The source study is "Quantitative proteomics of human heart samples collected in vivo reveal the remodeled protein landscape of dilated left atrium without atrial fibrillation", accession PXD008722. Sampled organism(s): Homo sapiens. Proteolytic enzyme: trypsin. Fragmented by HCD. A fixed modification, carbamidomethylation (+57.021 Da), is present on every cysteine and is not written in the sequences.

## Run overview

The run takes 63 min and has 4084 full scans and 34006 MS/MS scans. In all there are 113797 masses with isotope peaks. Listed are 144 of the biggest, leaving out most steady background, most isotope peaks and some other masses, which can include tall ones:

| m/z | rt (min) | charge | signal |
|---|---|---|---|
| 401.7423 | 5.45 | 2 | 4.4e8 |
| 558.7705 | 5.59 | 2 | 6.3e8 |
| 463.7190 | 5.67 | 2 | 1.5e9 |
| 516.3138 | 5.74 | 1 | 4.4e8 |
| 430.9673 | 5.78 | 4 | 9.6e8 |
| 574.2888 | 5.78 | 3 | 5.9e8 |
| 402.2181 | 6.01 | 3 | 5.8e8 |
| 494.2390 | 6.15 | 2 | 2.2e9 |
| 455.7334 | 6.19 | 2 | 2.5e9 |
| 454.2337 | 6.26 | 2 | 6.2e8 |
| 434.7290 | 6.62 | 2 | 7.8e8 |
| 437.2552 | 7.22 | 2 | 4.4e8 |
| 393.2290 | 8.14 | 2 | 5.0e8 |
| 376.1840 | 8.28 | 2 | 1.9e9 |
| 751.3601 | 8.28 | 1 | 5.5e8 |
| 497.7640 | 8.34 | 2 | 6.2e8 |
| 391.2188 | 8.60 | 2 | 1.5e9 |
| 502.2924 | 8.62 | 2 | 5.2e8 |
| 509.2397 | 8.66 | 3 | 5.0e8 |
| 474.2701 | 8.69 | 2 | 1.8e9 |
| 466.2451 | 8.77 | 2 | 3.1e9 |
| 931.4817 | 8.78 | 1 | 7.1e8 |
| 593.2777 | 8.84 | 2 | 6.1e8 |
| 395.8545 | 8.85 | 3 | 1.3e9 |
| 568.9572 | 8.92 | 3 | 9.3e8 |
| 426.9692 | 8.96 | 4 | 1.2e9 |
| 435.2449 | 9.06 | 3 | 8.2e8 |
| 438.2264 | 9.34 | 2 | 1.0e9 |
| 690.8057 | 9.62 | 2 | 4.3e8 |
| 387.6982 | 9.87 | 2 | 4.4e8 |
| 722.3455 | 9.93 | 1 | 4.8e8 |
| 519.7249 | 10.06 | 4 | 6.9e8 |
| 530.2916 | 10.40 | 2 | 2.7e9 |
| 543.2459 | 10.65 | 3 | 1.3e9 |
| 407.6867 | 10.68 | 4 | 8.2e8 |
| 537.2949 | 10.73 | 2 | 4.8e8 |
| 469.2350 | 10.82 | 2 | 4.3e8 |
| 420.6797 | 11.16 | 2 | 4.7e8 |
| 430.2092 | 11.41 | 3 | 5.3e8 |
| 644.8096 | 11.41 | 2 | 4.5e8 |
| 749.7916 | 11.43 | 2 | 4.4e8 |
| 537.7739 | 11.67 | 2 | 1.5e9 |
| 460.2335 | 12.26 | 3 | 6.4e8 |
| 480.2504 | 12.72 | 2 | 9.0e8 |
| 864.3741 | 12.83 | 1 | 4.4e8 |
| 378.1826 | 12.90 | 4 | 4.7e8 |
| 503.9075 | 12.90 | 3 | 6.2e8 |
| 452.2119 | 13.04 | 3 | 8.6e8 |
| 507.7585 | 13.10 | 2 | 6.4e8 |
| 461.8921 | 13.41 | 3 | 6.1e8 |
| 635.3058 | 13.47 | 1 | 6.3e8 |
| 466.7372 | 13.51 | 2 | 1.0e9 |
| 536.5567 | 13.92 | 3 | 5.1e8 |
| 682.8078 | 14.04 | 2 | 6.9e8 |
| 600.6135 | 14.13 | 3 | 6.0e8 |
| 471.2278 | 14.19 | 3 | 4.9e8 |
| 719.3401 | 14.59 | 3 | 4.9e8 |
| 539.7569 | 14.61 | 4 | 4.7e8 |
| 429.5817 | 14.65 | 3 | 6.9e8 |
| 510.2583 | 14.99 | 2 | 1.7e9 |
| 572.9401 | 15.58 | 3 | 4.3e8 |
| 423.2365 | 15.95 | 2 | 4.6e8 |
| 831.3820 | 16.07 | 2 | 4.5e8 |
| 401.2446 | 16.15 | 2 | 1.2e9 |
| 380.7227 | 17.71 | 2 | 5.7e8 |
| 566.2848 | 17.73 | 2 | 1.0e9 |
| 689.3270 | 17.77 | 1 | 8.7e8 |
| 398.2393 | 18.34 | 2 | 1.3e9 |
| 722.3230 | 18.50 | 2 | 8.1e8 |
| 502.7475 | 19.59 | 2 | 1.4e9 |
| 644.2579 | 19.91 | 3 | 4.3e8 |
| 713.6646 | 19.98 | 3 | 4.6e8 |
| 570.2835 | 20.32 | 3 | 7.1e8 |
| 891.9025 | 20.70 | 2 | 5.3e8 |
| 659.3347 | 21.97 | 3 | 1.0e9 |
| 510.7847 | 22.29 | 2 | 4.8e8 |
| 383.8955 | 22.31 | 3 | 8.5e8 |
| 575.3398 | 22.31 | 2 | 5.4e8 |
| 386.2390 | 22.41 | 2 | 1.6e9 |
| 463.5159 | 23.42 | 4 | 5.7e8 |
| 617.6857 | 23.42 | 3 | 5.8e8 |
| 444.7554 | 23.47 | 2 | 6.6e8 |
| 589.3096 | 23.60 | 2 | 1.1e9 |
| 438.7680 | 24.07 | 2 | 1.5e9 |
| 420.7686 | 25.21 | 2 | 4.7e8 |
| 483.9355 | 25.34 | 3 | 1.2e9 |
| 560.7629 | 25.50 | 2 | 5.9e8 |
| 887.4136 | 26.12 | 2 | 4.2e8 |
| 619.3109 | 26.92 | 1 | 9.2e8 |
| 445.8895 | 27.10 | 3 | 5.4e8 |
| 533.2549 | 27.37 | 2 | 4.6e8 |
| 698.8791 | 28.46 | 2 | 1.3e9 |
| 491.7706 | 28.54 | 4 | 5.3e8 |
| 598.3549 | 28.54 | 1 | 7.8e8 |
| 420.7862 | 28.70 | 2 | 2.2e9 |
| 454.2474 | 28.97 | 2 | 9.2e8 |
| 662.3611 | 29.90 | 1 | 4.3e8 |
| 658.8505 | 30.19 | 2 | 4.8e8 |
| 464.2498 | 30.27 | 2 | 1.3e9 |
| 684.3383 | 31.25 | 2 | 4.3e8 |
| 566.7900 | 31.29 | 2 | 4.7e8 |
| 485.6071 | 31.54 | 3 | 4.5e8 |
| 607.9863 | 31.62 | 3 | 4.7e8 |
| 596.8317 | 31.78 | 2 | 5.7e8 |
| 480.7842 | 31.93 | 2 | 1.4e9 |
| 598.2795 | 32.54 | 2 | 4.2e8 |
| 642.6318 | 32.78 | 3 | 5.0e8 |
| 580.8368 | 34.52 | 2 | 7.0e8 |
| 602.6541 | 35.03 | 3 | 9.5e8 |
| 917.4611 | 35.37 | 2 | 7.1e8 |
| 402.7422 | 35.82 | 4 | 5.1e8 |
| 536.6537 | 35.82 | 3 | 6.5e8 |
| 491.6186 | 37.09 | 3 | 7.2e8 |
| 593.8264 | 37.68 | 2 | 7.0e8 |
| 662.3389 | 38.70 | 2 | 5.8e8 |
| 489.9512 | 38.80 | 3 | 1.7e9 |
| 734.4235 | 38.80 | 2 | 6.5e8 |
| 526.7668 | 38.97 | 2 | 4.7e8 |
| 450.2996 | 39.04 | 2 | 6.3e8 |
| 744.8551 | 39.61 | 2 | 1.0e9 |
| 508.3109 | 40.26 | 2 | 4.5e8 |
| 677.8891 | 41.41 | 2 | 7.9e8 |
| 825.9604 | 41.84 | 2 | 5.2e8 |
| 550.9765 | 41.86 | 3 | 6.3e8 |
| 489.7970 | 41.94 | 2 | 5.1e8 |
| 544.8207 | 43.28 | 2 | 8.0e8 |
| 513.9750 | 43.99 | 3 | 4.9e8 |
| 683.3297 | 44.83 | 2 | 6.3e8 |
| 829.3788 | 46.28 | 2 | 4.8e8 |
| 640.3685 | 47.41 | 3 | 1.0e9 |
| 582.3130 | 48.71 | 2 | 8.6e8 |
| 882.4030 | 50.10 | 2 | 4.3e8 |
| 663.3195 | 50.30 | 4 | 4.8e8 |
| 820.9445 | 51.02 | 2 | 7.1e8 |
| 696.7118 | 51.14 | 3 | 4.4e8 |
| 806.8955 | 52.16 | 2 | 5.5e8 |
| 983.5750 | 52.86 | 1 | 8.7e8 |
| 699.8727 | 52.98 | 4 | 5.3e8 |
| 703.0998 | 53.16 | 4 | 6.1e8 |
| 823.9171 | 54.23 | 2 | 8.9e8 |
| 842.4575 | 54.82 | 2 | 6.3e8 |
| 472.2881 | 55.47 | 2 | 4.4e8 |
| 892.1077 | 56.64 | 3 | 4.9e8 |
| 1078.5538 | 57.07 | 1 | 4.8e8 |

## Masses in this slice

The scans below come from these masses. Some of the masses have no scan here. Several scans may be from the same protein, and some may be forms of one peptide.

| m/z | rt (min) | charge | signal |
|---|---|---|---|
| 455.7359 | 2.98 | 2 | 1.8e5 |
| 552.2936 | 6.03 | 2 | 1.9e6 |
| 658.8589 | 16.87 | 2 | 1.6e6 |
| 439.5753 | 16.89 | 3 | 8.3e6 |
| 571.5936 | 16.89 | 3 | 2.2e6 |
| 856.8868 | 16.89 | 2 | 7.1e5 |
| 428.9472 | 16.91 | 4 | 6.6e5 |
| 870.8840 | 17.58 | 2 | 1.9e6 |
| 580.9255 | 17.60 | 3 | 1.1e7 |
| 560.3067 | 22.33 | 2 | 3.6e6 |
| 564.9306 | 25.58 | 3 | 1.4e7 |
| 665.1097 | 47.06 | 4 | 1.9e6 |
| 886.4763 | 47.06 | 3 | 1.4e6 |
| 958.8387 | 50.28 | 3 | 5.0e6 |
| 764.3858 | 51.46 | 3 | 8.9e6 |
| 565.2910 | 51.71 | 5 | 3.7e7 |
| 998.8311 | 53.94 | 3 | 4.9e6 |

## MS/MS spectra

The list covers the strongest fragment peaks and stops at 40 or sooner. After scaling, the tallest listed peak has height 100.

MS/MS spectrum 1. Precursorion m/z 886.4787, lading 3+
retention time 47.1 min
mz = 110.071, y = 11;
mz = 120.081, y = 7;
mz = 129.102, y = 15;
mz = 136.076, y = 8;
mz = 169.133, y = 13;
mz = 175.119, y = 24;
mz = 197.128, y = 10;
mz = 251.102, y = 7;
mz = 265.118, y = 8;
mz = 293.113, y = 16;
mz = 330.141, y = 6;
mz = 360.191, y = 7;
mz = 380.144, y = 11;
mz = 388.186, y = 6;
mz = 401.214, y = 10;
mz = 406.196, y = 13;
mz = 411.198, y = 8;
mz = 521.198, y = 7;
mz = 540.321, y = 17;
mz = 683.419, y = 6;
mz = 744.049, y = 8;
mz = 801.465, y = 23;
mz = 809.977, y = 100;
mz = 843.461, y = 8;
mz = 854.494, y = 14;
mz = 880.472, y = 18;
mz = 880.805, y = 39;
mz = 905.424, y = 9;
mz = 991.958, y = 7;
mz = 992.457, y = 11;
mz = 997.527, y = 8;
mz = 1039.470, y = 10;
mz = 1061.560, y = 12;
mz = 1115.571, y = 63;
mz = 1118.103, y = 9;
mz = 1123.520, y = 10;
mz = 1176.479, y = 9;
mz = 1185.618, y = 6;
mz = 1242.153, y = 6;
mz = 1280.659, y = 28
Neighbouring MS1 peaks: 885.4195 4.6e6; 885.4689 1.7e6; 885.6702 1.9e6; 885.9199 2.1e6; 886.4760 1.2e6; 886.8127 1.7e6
Ions assigned: 175.12 (y1 +R); 683.42 (y6); 809.98 (y14++); 843.46 (y21+++); 293.11 (b2 +EY); 406.20 (b3 +L); 1039.47 (b8); 1185.62 (b20++); 1242.15 (b21++ +L); 801.47 (y14-NH3++); 997.53 (y17-NH3++); 1061.56 (y18-NH3++); 1118.10 (y19-NH3++); 388.19 (b3-H2O); 265.12 (a2); 880.47 (prec-H2O+++); 880.81 (prec-NH3+++); 521.20 (int(QYND)); 136.08 (immonium Y)
Putative peptide: EYLLQYNDPNRRGLIENPALLR - 90%
From: NADH dehydrogenase [ubiquinone] 1 beta subcomplex subunit 4 (NDUFB4, O95168)

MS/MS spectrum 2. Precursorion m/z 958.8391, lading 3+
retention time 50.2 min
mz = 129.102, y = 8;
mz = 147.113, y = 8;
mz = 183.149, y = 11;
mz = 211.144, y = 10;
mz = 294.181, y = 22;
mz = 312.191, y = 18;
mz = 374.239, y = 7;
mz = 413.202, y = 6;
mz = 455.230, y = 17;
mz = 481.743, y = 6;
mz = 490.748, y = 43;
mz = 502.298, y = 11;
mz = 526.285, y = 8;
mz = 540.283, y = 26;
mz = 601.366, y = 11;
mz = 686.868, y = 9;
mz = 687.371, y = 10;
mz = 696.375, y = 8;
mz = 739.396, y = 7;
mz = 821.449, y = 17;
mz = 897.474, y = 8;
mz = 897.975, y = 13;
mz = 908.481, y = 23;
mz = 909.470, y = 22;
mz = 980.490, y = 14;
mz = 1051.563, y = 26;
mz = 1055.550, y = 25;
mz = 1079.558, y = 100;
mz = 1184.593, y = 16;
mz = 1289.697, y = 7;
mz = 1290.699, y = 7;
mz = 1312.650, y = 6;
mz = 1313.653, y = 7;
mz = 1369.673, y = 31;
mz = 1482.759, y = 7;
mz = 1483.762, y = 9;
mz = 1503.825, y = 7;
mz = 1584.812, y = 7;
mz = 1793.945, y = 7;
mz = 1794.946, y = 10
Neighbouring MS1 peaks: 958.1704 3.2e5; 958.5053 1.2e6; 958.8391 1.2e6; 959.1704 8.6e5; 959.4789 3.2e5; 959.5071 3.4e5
Ions assigned: 147.11 (y1 +K); 374.24 (y3 +QV); 502.30 (y4 +Q); 601.37 (y5 +V); 821.45 (y7 +GY); 908.48 (y8 +S); 1055.55 (y9 +F); 1184.59 (y10 +E); 1312.65 (y11 +Q); 1369.67 (y12 +G); 1482.76 (y13 +L); 1793.95 (y16 +PLT); 897.47 (y16++); 455.23 (b8++); 980.49 (b9 +A); 490.75 (b9++); 1079.56 (b10 +V); 540.28 (b10++); 1289.70 (b12 +PL); 1503.83 (b14 +TL); 129.10 (y1-H2O); 481.74 (b9-H2O++); 686.87 (b13-H2O++); 1051.56 (a10); 183.15 (int(PL-CO)); 211.14 (int(PL)); 294.18 (int(PLT-H2O)); 312.19 (int(PLT)); 687.37 (b13-H2O++ iso1); 897.98 (y16++ iso1); 1290.70 (b12 iso1); 1313.65 (y11 iso1); 1483.76 (y13 iso1); 1794.95 (y16 iso1)
Putative peptide: IGRTHTQDAVPLTLGQEFSGYVQQVK isolated at M+2 - 99%
From: Fumarate hydratase, mitochondrial (FH, P07954)

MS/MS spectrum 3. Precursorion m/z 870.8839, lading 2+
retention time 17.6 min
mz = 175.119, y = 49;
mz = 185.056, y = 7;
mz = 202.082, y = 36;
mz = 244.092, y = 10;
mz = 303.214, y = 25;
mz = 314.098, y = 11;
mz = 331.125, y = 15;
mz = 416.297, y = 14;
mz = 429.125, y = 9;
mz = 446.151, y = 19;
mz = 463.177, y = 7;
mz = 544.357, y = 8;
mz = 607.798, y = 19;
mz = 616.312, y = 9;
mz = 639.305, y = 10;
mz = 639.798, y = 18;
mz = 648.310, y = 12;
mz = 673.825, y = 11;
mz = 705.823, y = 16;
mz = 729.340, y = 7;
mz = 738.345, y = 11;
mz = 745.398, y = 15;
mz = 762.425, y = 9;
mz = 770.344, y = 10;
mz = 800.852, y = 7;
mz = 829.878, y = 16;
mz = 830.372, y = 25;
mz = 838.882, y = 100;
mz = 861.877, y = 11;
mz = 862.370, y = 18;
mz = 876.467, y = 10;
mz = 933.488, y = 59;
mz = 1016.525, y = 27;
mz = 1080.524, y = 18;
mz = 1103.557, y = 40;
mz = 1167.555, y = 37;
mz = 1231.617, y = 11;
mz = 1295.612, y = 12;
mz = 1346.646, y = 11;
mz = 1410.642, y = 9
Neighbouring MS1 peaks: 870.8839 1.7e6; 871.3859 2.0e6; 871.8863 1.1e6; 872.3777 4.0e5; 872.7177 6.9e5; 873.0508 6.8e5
Ions assigned: 175.12 (y1 +R); 303.21 (y2 +K); 416.30 (y3 +I); 544.36 (y4 +Q); 762.43 (y5 +W(diox)); 876.47 (y6 +N); 933.49 (y7 +G); 1080.52 (y8 +M(ox)); 1167.56 (y9 +S); 1295.61 (y10 +Q); 648.31 (y10++); 1410.64 (y11 +D); 705.82 (y11++); 770.34 (y12++ +E); 202.08 (b2 +SN); 331.13 (b3 +E); 446.15 (b4 +D); 745.40 (y5-NH3); 1016.53 (y8-CH4SO); 1103.56 (y9-CH4SO); 1231.62 (y10-CH4SO); 616.31 (y10-CH4SO++); 639.31 (y10-H2O++); 639.80 (y10-NH3++); 1346.65 (y11-CH4SO); 673.83 (y11-CH4SO++); 738.35 (y12-CH4SO++); 185.06 (b2-NH3); 314.10 (b3-NH3); 429.13 (b4-NH3); 838.88 (prec-CH4SO++); 861.88 (prec-H2O++); 862.37 (prec-NH3++); 244.09 (int(NE))
Putative peptide: SNEDQSM(ox)GNW(diox)QIKR - 90%
From: Prelamin-A/C (LMNA, P02545)

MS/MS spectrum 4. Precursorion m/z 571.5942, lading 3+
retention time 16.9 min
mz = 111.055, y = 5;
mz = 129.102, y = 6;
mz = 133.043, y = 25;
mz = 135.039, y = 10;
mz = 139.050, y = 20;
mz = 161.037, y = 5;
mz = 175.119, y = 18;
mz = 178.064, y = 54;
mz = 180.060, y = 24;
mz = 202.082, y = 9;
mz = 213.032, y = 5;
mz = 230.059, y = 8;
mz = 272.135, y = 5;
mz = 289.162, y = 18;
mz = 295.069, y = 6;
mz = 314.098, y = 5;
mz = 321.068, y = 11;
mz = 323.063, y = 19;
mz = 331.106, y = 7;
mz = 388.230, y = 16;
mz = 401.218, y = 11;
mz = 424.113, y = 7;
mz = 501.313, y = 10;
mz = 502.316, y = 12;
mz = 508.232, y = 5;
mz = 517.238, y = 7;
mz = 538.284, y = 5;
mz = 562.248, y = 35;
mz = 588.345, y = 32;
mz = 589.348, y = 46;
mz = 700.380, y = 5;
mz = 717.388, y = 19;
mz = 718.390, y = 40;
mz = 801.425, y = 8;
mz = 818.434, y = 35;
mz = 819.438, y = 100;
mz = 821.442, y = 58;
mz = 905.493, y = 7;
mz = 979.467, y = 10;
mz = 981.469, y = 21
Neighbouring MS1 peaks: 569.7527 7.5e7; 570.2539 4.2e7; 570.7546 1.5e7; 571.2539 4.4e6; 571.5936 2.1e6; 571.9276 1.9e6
Ions assigned: 175.12 (y1 +R); 905.49 (y7); 202.08 (b2 +SN); 314.10 (b3-NH3)
Putative peptide: SNEDQSM(ox)GNW(kyn)QIKR - 30%
From: Prelamin-A/C (LMNA, P02545), if the peptide is right

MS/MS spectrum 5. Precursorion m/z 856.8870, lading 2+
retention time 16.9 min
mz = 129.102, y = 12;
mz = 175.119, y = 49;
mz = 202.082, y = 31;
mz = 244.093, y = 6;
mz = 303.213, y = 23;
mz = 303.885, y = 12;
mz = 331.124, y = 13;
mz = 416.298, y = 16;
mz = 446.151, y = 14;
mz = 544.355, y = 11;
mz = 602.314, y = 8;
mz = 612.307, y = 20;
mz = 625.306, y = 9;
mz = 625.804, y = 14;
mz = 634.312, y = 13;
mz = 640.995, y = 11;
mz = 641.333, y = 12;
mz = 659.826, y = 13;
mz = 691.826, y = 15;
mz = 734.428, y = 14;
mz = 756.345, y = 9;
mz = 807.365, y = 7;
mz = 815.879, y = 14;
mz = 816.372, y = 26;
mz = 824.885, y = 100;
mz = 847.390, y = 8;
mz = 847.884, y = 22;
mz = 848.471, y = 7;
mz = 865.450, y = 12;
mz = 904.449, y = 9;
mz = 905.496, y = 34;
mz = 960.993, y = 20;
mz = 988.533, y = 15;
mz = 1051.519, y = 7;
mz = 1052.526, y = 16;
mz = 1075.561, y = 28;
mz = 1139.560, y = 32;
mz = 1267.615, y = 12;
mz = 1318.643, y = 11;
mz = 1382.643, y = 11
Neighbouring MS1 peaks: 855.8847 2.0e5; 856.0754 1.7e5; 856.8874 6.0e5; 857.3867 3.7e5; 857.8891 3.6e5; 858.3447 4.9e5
Against scan 3, the neutral mass is about 27.99 Da lighter. The peaks in common include scan 3's b2, b3, b4, y1, y2, y3 and y4. Moved by the same mass: scan 3's y5 to 734.43, y6 to 848.47, y7 to 905.50, y8 to 1052.53, y9 to 1139.56.
Ions assigned: 175.12 (y1 +R); 303.21 (y2 +K); 416.30 (y3 +I); 544.36 (y4 +Q); 734.43 (y5 +W(kyn)); 848.47 (y6 +N); 905.50 (y7 +G); 1052.53 (y8 +M(ox)); 1139.56 (y9 +S); 1267.62 (y10 +Q); 634.31 (y10++); 1382.64 (y11 +D); 691.83 (y11++); 756.35 (y12++ +E); 202.08 (b2 +SN); 331.12 (b3 +E); 446.15 (b4 +D); 988.53 (y8-CH4SO); 1075.56 (y9-CH4SO); 602.31 (y10-CH4SO++); 625.31 (y10-H2O++); 625.80 (y10-NH3++); 1318.64 (y11-CH4SO); 659.83 (y11-CH4SO++); 824.89 (prec-CH4SO++); 847.88 (prec-H2O++); 244.09 (int(NE))
Putative peptide: SNEDQSM(ox)GNW(kyn)QIKR - 90%
From: Prelamin-A/C (LMNA, P02545)

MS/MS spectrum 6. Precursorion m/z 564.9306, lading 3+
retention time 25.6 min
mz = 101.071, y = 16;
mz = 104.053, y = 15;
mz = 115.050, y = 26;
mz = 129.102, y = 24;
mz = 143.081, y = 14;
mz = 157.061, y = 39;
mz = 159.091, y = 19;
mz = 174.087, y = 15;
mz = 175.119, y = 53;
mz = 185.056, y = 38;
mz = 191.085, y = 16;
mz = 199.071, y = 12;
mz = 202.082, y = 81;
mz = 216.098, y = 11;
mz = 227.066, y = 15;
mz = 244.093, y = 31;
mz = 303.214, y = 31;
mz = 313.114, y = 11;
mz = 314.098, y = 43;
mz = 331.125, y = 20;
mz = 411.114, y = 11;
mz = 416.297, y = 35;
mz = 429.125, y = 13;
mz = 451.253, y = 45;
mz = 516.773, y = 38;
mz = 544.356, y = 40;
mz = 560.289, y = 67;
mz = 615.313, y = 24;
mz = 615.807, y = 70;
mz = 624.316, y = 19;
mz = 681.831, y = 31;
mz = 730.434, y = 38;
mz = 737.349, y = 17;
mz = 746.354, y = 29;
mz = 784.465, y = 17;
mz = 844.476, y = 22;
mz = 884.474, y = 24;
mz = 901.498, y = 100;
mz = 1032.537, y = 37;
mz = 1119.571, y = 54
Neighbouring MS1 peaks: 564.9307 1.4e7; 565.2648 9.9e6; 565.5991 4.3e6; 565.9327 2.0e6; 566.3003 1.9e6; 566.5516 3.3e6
Relative to scan 5, the neutral mass is about 19.99 Da lighter. Shared peaks include scan 5's b2, b3, y1, y2, y3 and y4. Moved by the same mass, divided by the ion's charge: that scan's y8 to 1032.54, y9 to 1119.57, y10++ to 624.32, y11++ to 681.83, y12++ to 746.35.
Ions assigned: 175.12 (y1 +R); 303.21 (y2 +K); 416.30 (y3 +I); 544.36 (y4 +Q); 730.43 (y5 +W); 844.48 (y6 +N); 901.50 (y7 +G); 451.25 (y7++); 1032.54 (y8 +M); 516.77 (y8++); 1119.57 (y9 +S); 560.29 (y9++); 624.32 (y10++ +Q); 681.83 (y11++ +D); 746.35 (y12++ +E); 202.08 (b2 +SN); 331.13 (b3 +E); 884.47 (y7-NH3); 615.31 (y10-H2O++); 615.81 (y10-NH3++); 737.35 (y12-H2O++); 185.06 (b2-NH3); 313.11 (b3-H2O); 314.10 (b3-NH3); 429.13 (b4-NH3); 174.09 (a2); 216.10 (int(QS)); 244.09 (int(NE)); 101.07 (immonium Q); 104.05 (immonium M); 159.09 (immonium W)
Putative peptide: SNEDQSMGNWQIKR - 99%
From: Prelamin-A/C (LMNA, P02545)

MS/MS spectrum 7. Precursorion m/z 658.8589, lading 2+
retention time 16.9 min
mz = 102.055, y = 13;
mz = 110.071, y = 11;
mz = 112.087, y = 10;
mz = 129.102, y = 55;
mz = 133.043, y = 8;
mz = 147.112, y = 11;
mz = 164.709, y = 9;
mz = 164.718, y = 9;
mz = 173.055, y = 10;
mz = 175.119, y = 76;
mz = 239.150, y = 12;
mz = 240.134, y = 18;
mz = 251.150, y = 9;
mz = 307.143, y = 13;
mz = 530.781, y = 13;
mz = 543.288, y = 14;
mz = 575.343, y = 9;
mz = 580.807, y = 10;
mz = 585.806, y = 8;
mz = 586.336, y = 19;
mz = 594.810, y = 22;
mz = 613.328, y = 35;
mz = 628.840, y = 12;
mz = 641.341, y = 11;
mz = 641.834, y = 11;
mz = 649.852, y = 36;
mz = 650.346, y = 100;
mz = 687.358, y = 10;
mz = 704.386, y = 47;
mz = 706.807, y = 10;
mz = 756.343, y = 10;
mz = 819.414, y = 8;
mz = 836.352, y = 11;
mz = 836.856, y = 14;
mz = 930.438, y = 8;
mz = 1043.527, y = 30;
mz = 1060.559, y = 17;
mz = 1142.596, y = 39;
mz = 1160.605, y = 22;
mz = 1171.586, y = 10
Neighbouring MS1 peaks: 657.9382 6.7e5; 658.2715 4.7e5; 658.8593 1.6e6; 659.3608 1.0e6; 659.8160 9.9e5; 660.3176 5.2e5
Ions assigned: 175.12 (y1 +R); 575.34 (y4 +MLR); 704.39 (y5 +E); 819.41 (y6 +D); 1060.56 (y8 +LQ); 530.78 (y8++); 594.81 (y9++ +Q); 613.33 (b5); 1142.60 (b9); 687.36 (y5-NH3); 930.44 (y7-NH3); 1043.53 (y8-NH3); 1171.59 (y9-NH3); 585.81 (y9-H2O++); 239.15 (b2-H2O); 240.13 (b2-NH3); 649.85 (prec-H2O++); 650.35 (prec-NH3++); 102.06 (immonium E); 112.09 (immonium R-NH3)
Putative peptide: KQLQDEMLRR - 99%
From: Prelamin-A/C (LMNA, P02545)

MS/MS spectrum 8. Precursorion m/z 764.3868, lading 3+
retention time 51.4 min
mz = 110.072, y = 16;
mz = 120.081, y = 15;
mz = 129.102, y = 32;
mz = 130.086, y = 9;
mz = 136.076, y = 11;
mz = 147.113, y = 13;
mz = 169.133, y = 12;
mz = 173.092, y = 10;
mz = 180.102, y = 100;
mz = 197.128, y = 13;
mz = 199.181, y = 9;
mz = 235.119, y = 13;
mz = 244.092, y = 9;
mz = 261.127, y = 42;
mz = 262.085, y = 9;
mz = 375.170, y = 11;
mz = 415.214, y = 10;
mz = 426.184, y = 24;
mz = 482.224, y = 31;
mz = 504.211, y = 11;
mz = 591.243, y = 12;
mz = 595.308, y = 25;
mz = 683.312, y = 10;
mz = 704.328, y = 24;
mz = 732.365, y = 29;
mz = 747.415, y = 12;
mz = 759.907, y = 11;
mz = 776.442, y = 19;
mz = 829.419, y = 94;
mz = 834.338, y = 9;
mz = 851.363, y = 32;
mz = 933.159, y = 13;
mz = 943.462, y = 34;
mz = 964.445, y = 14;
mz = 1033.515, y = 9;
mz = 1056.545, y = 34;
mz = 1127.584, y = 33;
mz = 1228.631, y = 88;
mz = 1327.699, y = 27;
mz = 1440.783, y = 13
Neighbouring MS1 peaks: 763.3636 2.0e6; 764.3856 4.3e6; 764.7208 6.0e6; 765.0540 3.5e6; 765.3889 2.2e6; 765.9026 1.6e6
Ions assigned: 147.11 (y1 +K); 482.22 (y4 +GYD); 595.31 (y5 +I); 732.37 (y6 +H); 829.42 (y7 +P); 415.21 (y7++); 943.46 (y8 +N); 1056.55 (y9 +L); 1127.58 (y10 +A); 1228.63 (y11 +T); 1327.70 (y12 +V); 1440.78 (y13 +L); 261.13 (b2 +LM(ox)); 375.17 (b3 +N); 504.21 (b4 +E); 591.24 (b5 +S); 704.33 (b6 +L); 851.36 (b7 +M(ox)); 964.45 (b8 +L); 129.10 (y1-H2O); 130.09 (y1-NH3); 197.13 (b2-CH4SO); 834.34 (b7-NH3); 173.09 (int(TA)); 235.12 (int(PH)); 244.09 (int(NE)); 262.09 (int(M(ox)N)); 683.31 (int(PHIGYD)); 110.07 (immonium H); 136.08 (immonium Y)
Putative peptide: LM(ox)NESLM(ox)LVTALNPHIGYDK - 99%
From: Fumarate hydratase, mitochondrial (FH, P07954)

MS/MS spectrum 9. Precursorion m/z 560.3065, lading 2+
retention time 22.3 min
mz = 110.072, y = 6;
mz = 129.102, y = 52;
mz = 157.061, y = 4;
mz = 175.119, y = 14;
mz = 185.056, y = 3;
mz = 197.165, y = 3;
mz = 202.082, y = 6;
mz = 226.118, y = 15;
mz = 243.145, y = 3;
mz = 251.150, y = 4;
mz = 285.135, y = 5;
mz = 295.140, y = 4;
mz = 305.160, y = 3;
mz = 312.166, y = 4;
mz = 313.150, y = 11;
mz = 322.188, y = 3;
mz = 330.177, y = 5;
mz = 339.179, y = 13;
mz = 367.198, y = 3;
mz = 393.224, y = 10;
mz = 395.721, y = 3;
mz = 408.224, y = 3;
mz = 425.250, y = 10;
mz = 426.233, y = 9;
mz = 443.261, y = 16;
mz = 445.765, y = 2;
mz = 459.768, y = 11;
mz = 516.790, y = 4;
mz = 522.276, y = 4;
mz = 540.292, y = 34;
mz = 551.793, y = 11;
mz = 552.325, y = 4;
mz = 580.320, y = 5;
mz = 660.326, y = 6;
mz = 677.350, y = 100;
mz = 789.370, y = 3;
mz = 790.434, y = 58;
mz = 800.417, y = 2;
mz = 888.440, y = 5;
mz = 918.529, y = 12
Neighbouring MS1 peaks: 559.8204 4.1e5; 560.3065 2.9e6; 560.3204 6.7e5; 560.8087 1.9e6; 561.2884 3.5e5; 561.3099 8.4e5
Ions assigned: 175.12 (y1 +R); 322.19 (y2 +F); 393.22 (y3 +A); 540.29 (y4 +F); 677.35 (y5 +H); 339.18 (y5++); 790.43 (y6 +L); 395.72 (y6++); 918.53 (y7 +K); 459.77 (y7++); 516.79 (y8++ +N); 202.08 (b2 +SN); 330.18 (b3 +K); 443.26 (b4 +L); 580.32 (b5 +H); 305.16 (y2-NH3); 660.33 (y5-NH3); 185.06 (b2-NH3); 312.17 (b3-H2O); 313.15 (b3-NH3); 425.25 (b4-H2O); 426.23 (b4-NH3); 552.33 (a5); 551.79 (prec-NH3++); 243.15 (int(NK)); 251.15 (int(LH)); 285.14 (int(HF)); 110.07 (immonium H)
Putative peptide: SNKLHFAFR - 99%
From: Calcineurin B homologous protein 1 (CHP1, Q99653)

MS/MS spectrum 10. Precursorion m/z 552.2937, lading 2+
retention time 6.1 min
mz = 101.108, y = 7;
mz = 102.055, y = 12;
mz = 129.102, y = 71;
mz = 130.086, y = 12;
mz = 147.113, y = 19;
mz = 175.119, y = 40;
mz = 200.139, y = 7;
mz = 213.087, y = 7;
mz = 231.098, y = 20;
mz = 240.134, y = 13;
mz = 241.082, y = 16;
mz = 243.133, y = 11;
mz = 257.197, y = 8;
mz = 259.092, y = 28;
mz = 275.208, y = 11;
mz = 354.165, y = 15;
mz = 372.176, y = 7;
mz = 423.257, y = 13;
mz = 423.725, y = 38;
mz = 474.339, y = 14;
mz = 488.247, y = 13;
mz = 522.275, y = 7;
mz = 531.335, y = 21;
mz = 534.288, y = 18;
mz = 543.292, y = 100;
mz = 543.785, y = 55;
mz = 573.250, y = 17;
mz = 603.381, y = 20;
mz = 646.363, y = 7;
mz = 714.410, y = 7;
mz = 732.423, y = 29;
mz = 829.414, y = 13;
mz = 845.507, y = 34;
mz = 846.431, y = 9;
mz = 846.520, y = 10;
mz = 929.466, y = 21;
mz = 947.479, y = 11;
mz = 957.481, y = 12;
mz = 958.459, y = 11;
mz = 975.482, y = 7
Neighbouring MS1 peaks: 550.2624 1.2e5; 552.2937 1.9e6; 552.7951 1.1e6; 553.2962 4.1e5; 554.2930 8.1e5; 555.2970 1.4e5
Ions assigned: 175.12 (y1 +R); 531.34 (y4 +SLR); 646.36 (y5 +D); 423.73 (y7++ +AE); 975.48 (y8 +E); 488.25 (y8++); 573.25 (b5); 929.47 (b8 +SLR); 829.41 (y7-NH3); 957.48 (y8-H2O); 958.46 (y8-NH3); 240.13 (b2-H2O); 101.11 (a1); 543.29 (prec-H2O++); 543.79 (prec-NH3++); 102.06 (immonium E)
Putative peptide: KEAEDSLRR - 99%
From: Asparagine--tRNA ligase, cytoplasmic (NARS1, O43776)

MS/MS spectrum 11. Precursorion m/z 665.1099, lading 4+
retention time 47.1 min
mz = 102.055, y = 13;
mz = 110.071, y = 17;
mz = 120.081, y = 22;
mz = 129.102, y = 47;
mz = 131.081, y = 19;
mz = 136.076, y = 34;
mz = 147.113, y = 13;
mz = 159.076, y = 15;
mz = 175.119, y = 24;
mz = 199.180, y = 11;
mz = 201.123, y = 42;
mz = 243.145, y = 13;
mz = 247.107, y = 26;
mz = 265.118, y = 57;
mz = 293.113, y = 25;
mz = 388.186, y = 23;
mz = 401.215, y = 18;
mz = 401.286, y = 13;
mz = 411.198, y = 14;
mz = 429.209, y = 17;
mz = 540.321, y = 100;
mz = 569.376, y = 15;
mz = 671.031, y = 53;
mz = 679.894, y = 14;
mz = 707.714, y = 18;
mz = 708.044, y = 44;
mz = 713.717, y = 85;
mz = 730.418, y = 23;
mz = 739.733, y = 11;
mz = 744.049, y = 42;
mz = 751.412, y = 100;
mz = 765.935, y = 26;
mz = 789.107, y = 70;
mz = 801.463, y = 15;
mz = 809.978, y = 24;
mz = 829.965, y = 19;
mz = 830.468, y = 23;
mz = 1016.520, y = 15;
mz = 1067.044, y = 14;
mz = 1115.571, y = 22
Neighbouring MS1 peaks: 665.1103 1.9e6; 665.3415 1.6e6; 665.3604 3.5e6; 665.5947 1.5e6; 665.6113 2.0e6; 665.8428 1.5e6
The same neutral mass as scan 1, in a different charge state and at about the same time. The peaks in common include scan 1's b2, y1 and y14++.
Ions assigned: 175.12 (y1 +R); 401.29 (y3 +LL); 569.38 (y5 +PA); 809.98 (y14++); 540.32 (y14+++); 671.03 (y17+++ +YND); 713.72 (y18+++ +Q); 751.41 (y19+++ +L); 789.11 (y20+++ +L); 293.11 (b2 +EY); 801.46 (y14-NH3++); 388.19 (b3-H2O); 102.06 (a1); 265.12 (a2); 136.08 (immonium Y)
Putative peptide: EYLLQYNDPNRRGLIENPALLR - 90%
From: NADH dehydrogenase [ubiquinone] 1 beta subcomplex subunit 4 (NDUFB4, O95168)

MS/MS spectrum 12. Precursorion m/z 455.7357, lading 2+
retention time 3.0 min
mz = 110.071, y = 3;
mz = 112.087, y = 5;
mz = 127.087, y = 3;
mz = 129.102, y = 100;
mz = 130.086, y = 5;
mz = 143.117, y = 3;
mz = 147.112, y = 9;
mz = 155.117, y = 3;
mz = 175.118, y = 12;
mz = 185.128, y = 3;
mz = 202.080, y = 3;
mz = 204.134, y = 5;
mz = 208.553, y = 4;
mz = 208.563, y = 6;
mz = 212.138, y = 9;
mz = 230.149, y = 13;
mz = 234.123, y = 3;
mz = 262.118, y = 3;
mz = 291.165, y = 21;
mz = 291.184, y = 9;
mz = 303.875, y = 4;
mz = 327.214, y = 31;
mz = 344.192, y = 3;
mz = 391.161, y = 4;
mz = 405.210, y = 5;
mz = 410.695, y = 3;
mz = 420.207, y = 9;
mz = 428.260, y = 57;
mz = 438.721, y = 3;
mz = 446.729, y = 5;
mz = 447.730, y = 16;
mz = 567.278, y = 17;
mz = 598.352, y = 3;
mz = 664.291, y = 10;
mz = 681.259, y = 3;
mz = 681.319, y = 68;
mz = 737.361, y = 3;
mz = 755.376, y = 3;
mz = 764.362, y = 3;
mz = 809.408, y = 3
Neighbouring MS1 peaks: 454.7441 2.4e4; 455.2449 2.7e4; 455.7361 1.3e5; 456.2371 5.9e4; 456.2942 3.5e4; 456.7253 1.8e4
Ions assigned: 147.11 (y1 +K); 204.13 (y2 +G); 291.17 (y3 +S); 420.21 (y4 +E); 567.28 (y5 +F); 681.32 (y6 +N); 809.41 (y7 +K); 405.21 (y7++); 230.15 (b2 +TK); 344.19 (b3 +N); 129.10 (y1-H2O); 130.09 (y1-NH3); 664.29 (y6-NH3); 212.14 (b2-H2O); 446.73 (prec-H2O++); 391.16 (int(NFE))
Putative peptide: TKNFESGK - 99%
From: Synaptosomal-associated protein 23 (SNAP23, O00161)

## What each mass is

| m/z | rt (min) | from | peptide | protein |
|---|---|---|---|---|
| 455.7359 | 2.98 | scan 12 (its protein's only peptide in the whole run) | TKNFESGK | SNAP23 (rests on one peptide) |
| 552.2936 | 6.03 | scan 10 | KEAEDSLRR | NARS1 |
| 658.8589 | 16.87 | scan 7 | KQLQDEMLRR | LMNA |
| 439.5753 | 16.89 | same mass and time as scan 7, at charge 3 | KQLQDEMLRR | LMNA |
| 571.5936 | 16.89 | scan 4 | SNEDQSM(ox)GNW(kyn)QIKR (only a guess) | LMNA, if the peptide is right |
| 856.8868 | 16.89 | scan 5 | SNEDQSM(ox)GNW(kyn)QIKR | LMNA |
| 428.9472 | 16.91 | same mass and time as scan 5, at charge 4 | SNEDQSM(ox)GNW(kyn)QIKR | LMNA |
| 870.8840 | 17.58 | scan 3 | SNEDQSM(ox)GNW(diox)QIKR | LMNA |
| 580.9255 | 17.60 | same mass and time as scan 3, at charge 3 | SNEDQSM(ox)GNW(diox)QIKR | LMNA |
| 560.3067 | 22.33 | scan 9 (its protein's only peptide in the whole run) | SNKLHFAFR | CHP1 (rests on one peptide) |
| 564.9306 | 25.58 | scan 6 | SNEDQSMGNWQIKR | LMNA |
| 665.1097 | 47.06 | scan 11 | EYLLQYNDPNRRGLIENPALLR | NDUFB4 |
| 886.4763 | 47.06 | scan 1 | EYLLQYNDPNRRGLIENPALLR | NDUFB4 |
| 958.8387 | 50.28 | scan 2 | IGRTHTQDAVPLTLGQEFSGYVQQVK isolated at M+2 | FH |
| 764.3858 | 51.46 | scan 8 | LM(ox)NESLM(ox)LVTALNPHIGYDK | FH |
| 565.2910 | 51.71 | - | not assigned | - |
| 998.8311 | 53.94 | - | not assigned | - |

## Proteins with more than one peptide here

- Scans 2 and 8: 2 peptides of Fumarate hydratase, mitochondrial (FH, P07954). These scans cover residues 231-256 and 448-467 of its 510 residues.
- Scans 3, 5, 6 and 7: 2 peptides of Prelamin-A/C (LMNA, P02545). These scans cover residues 181-190 and 458-471 of its 664 residues. Scan 4 may belong here too.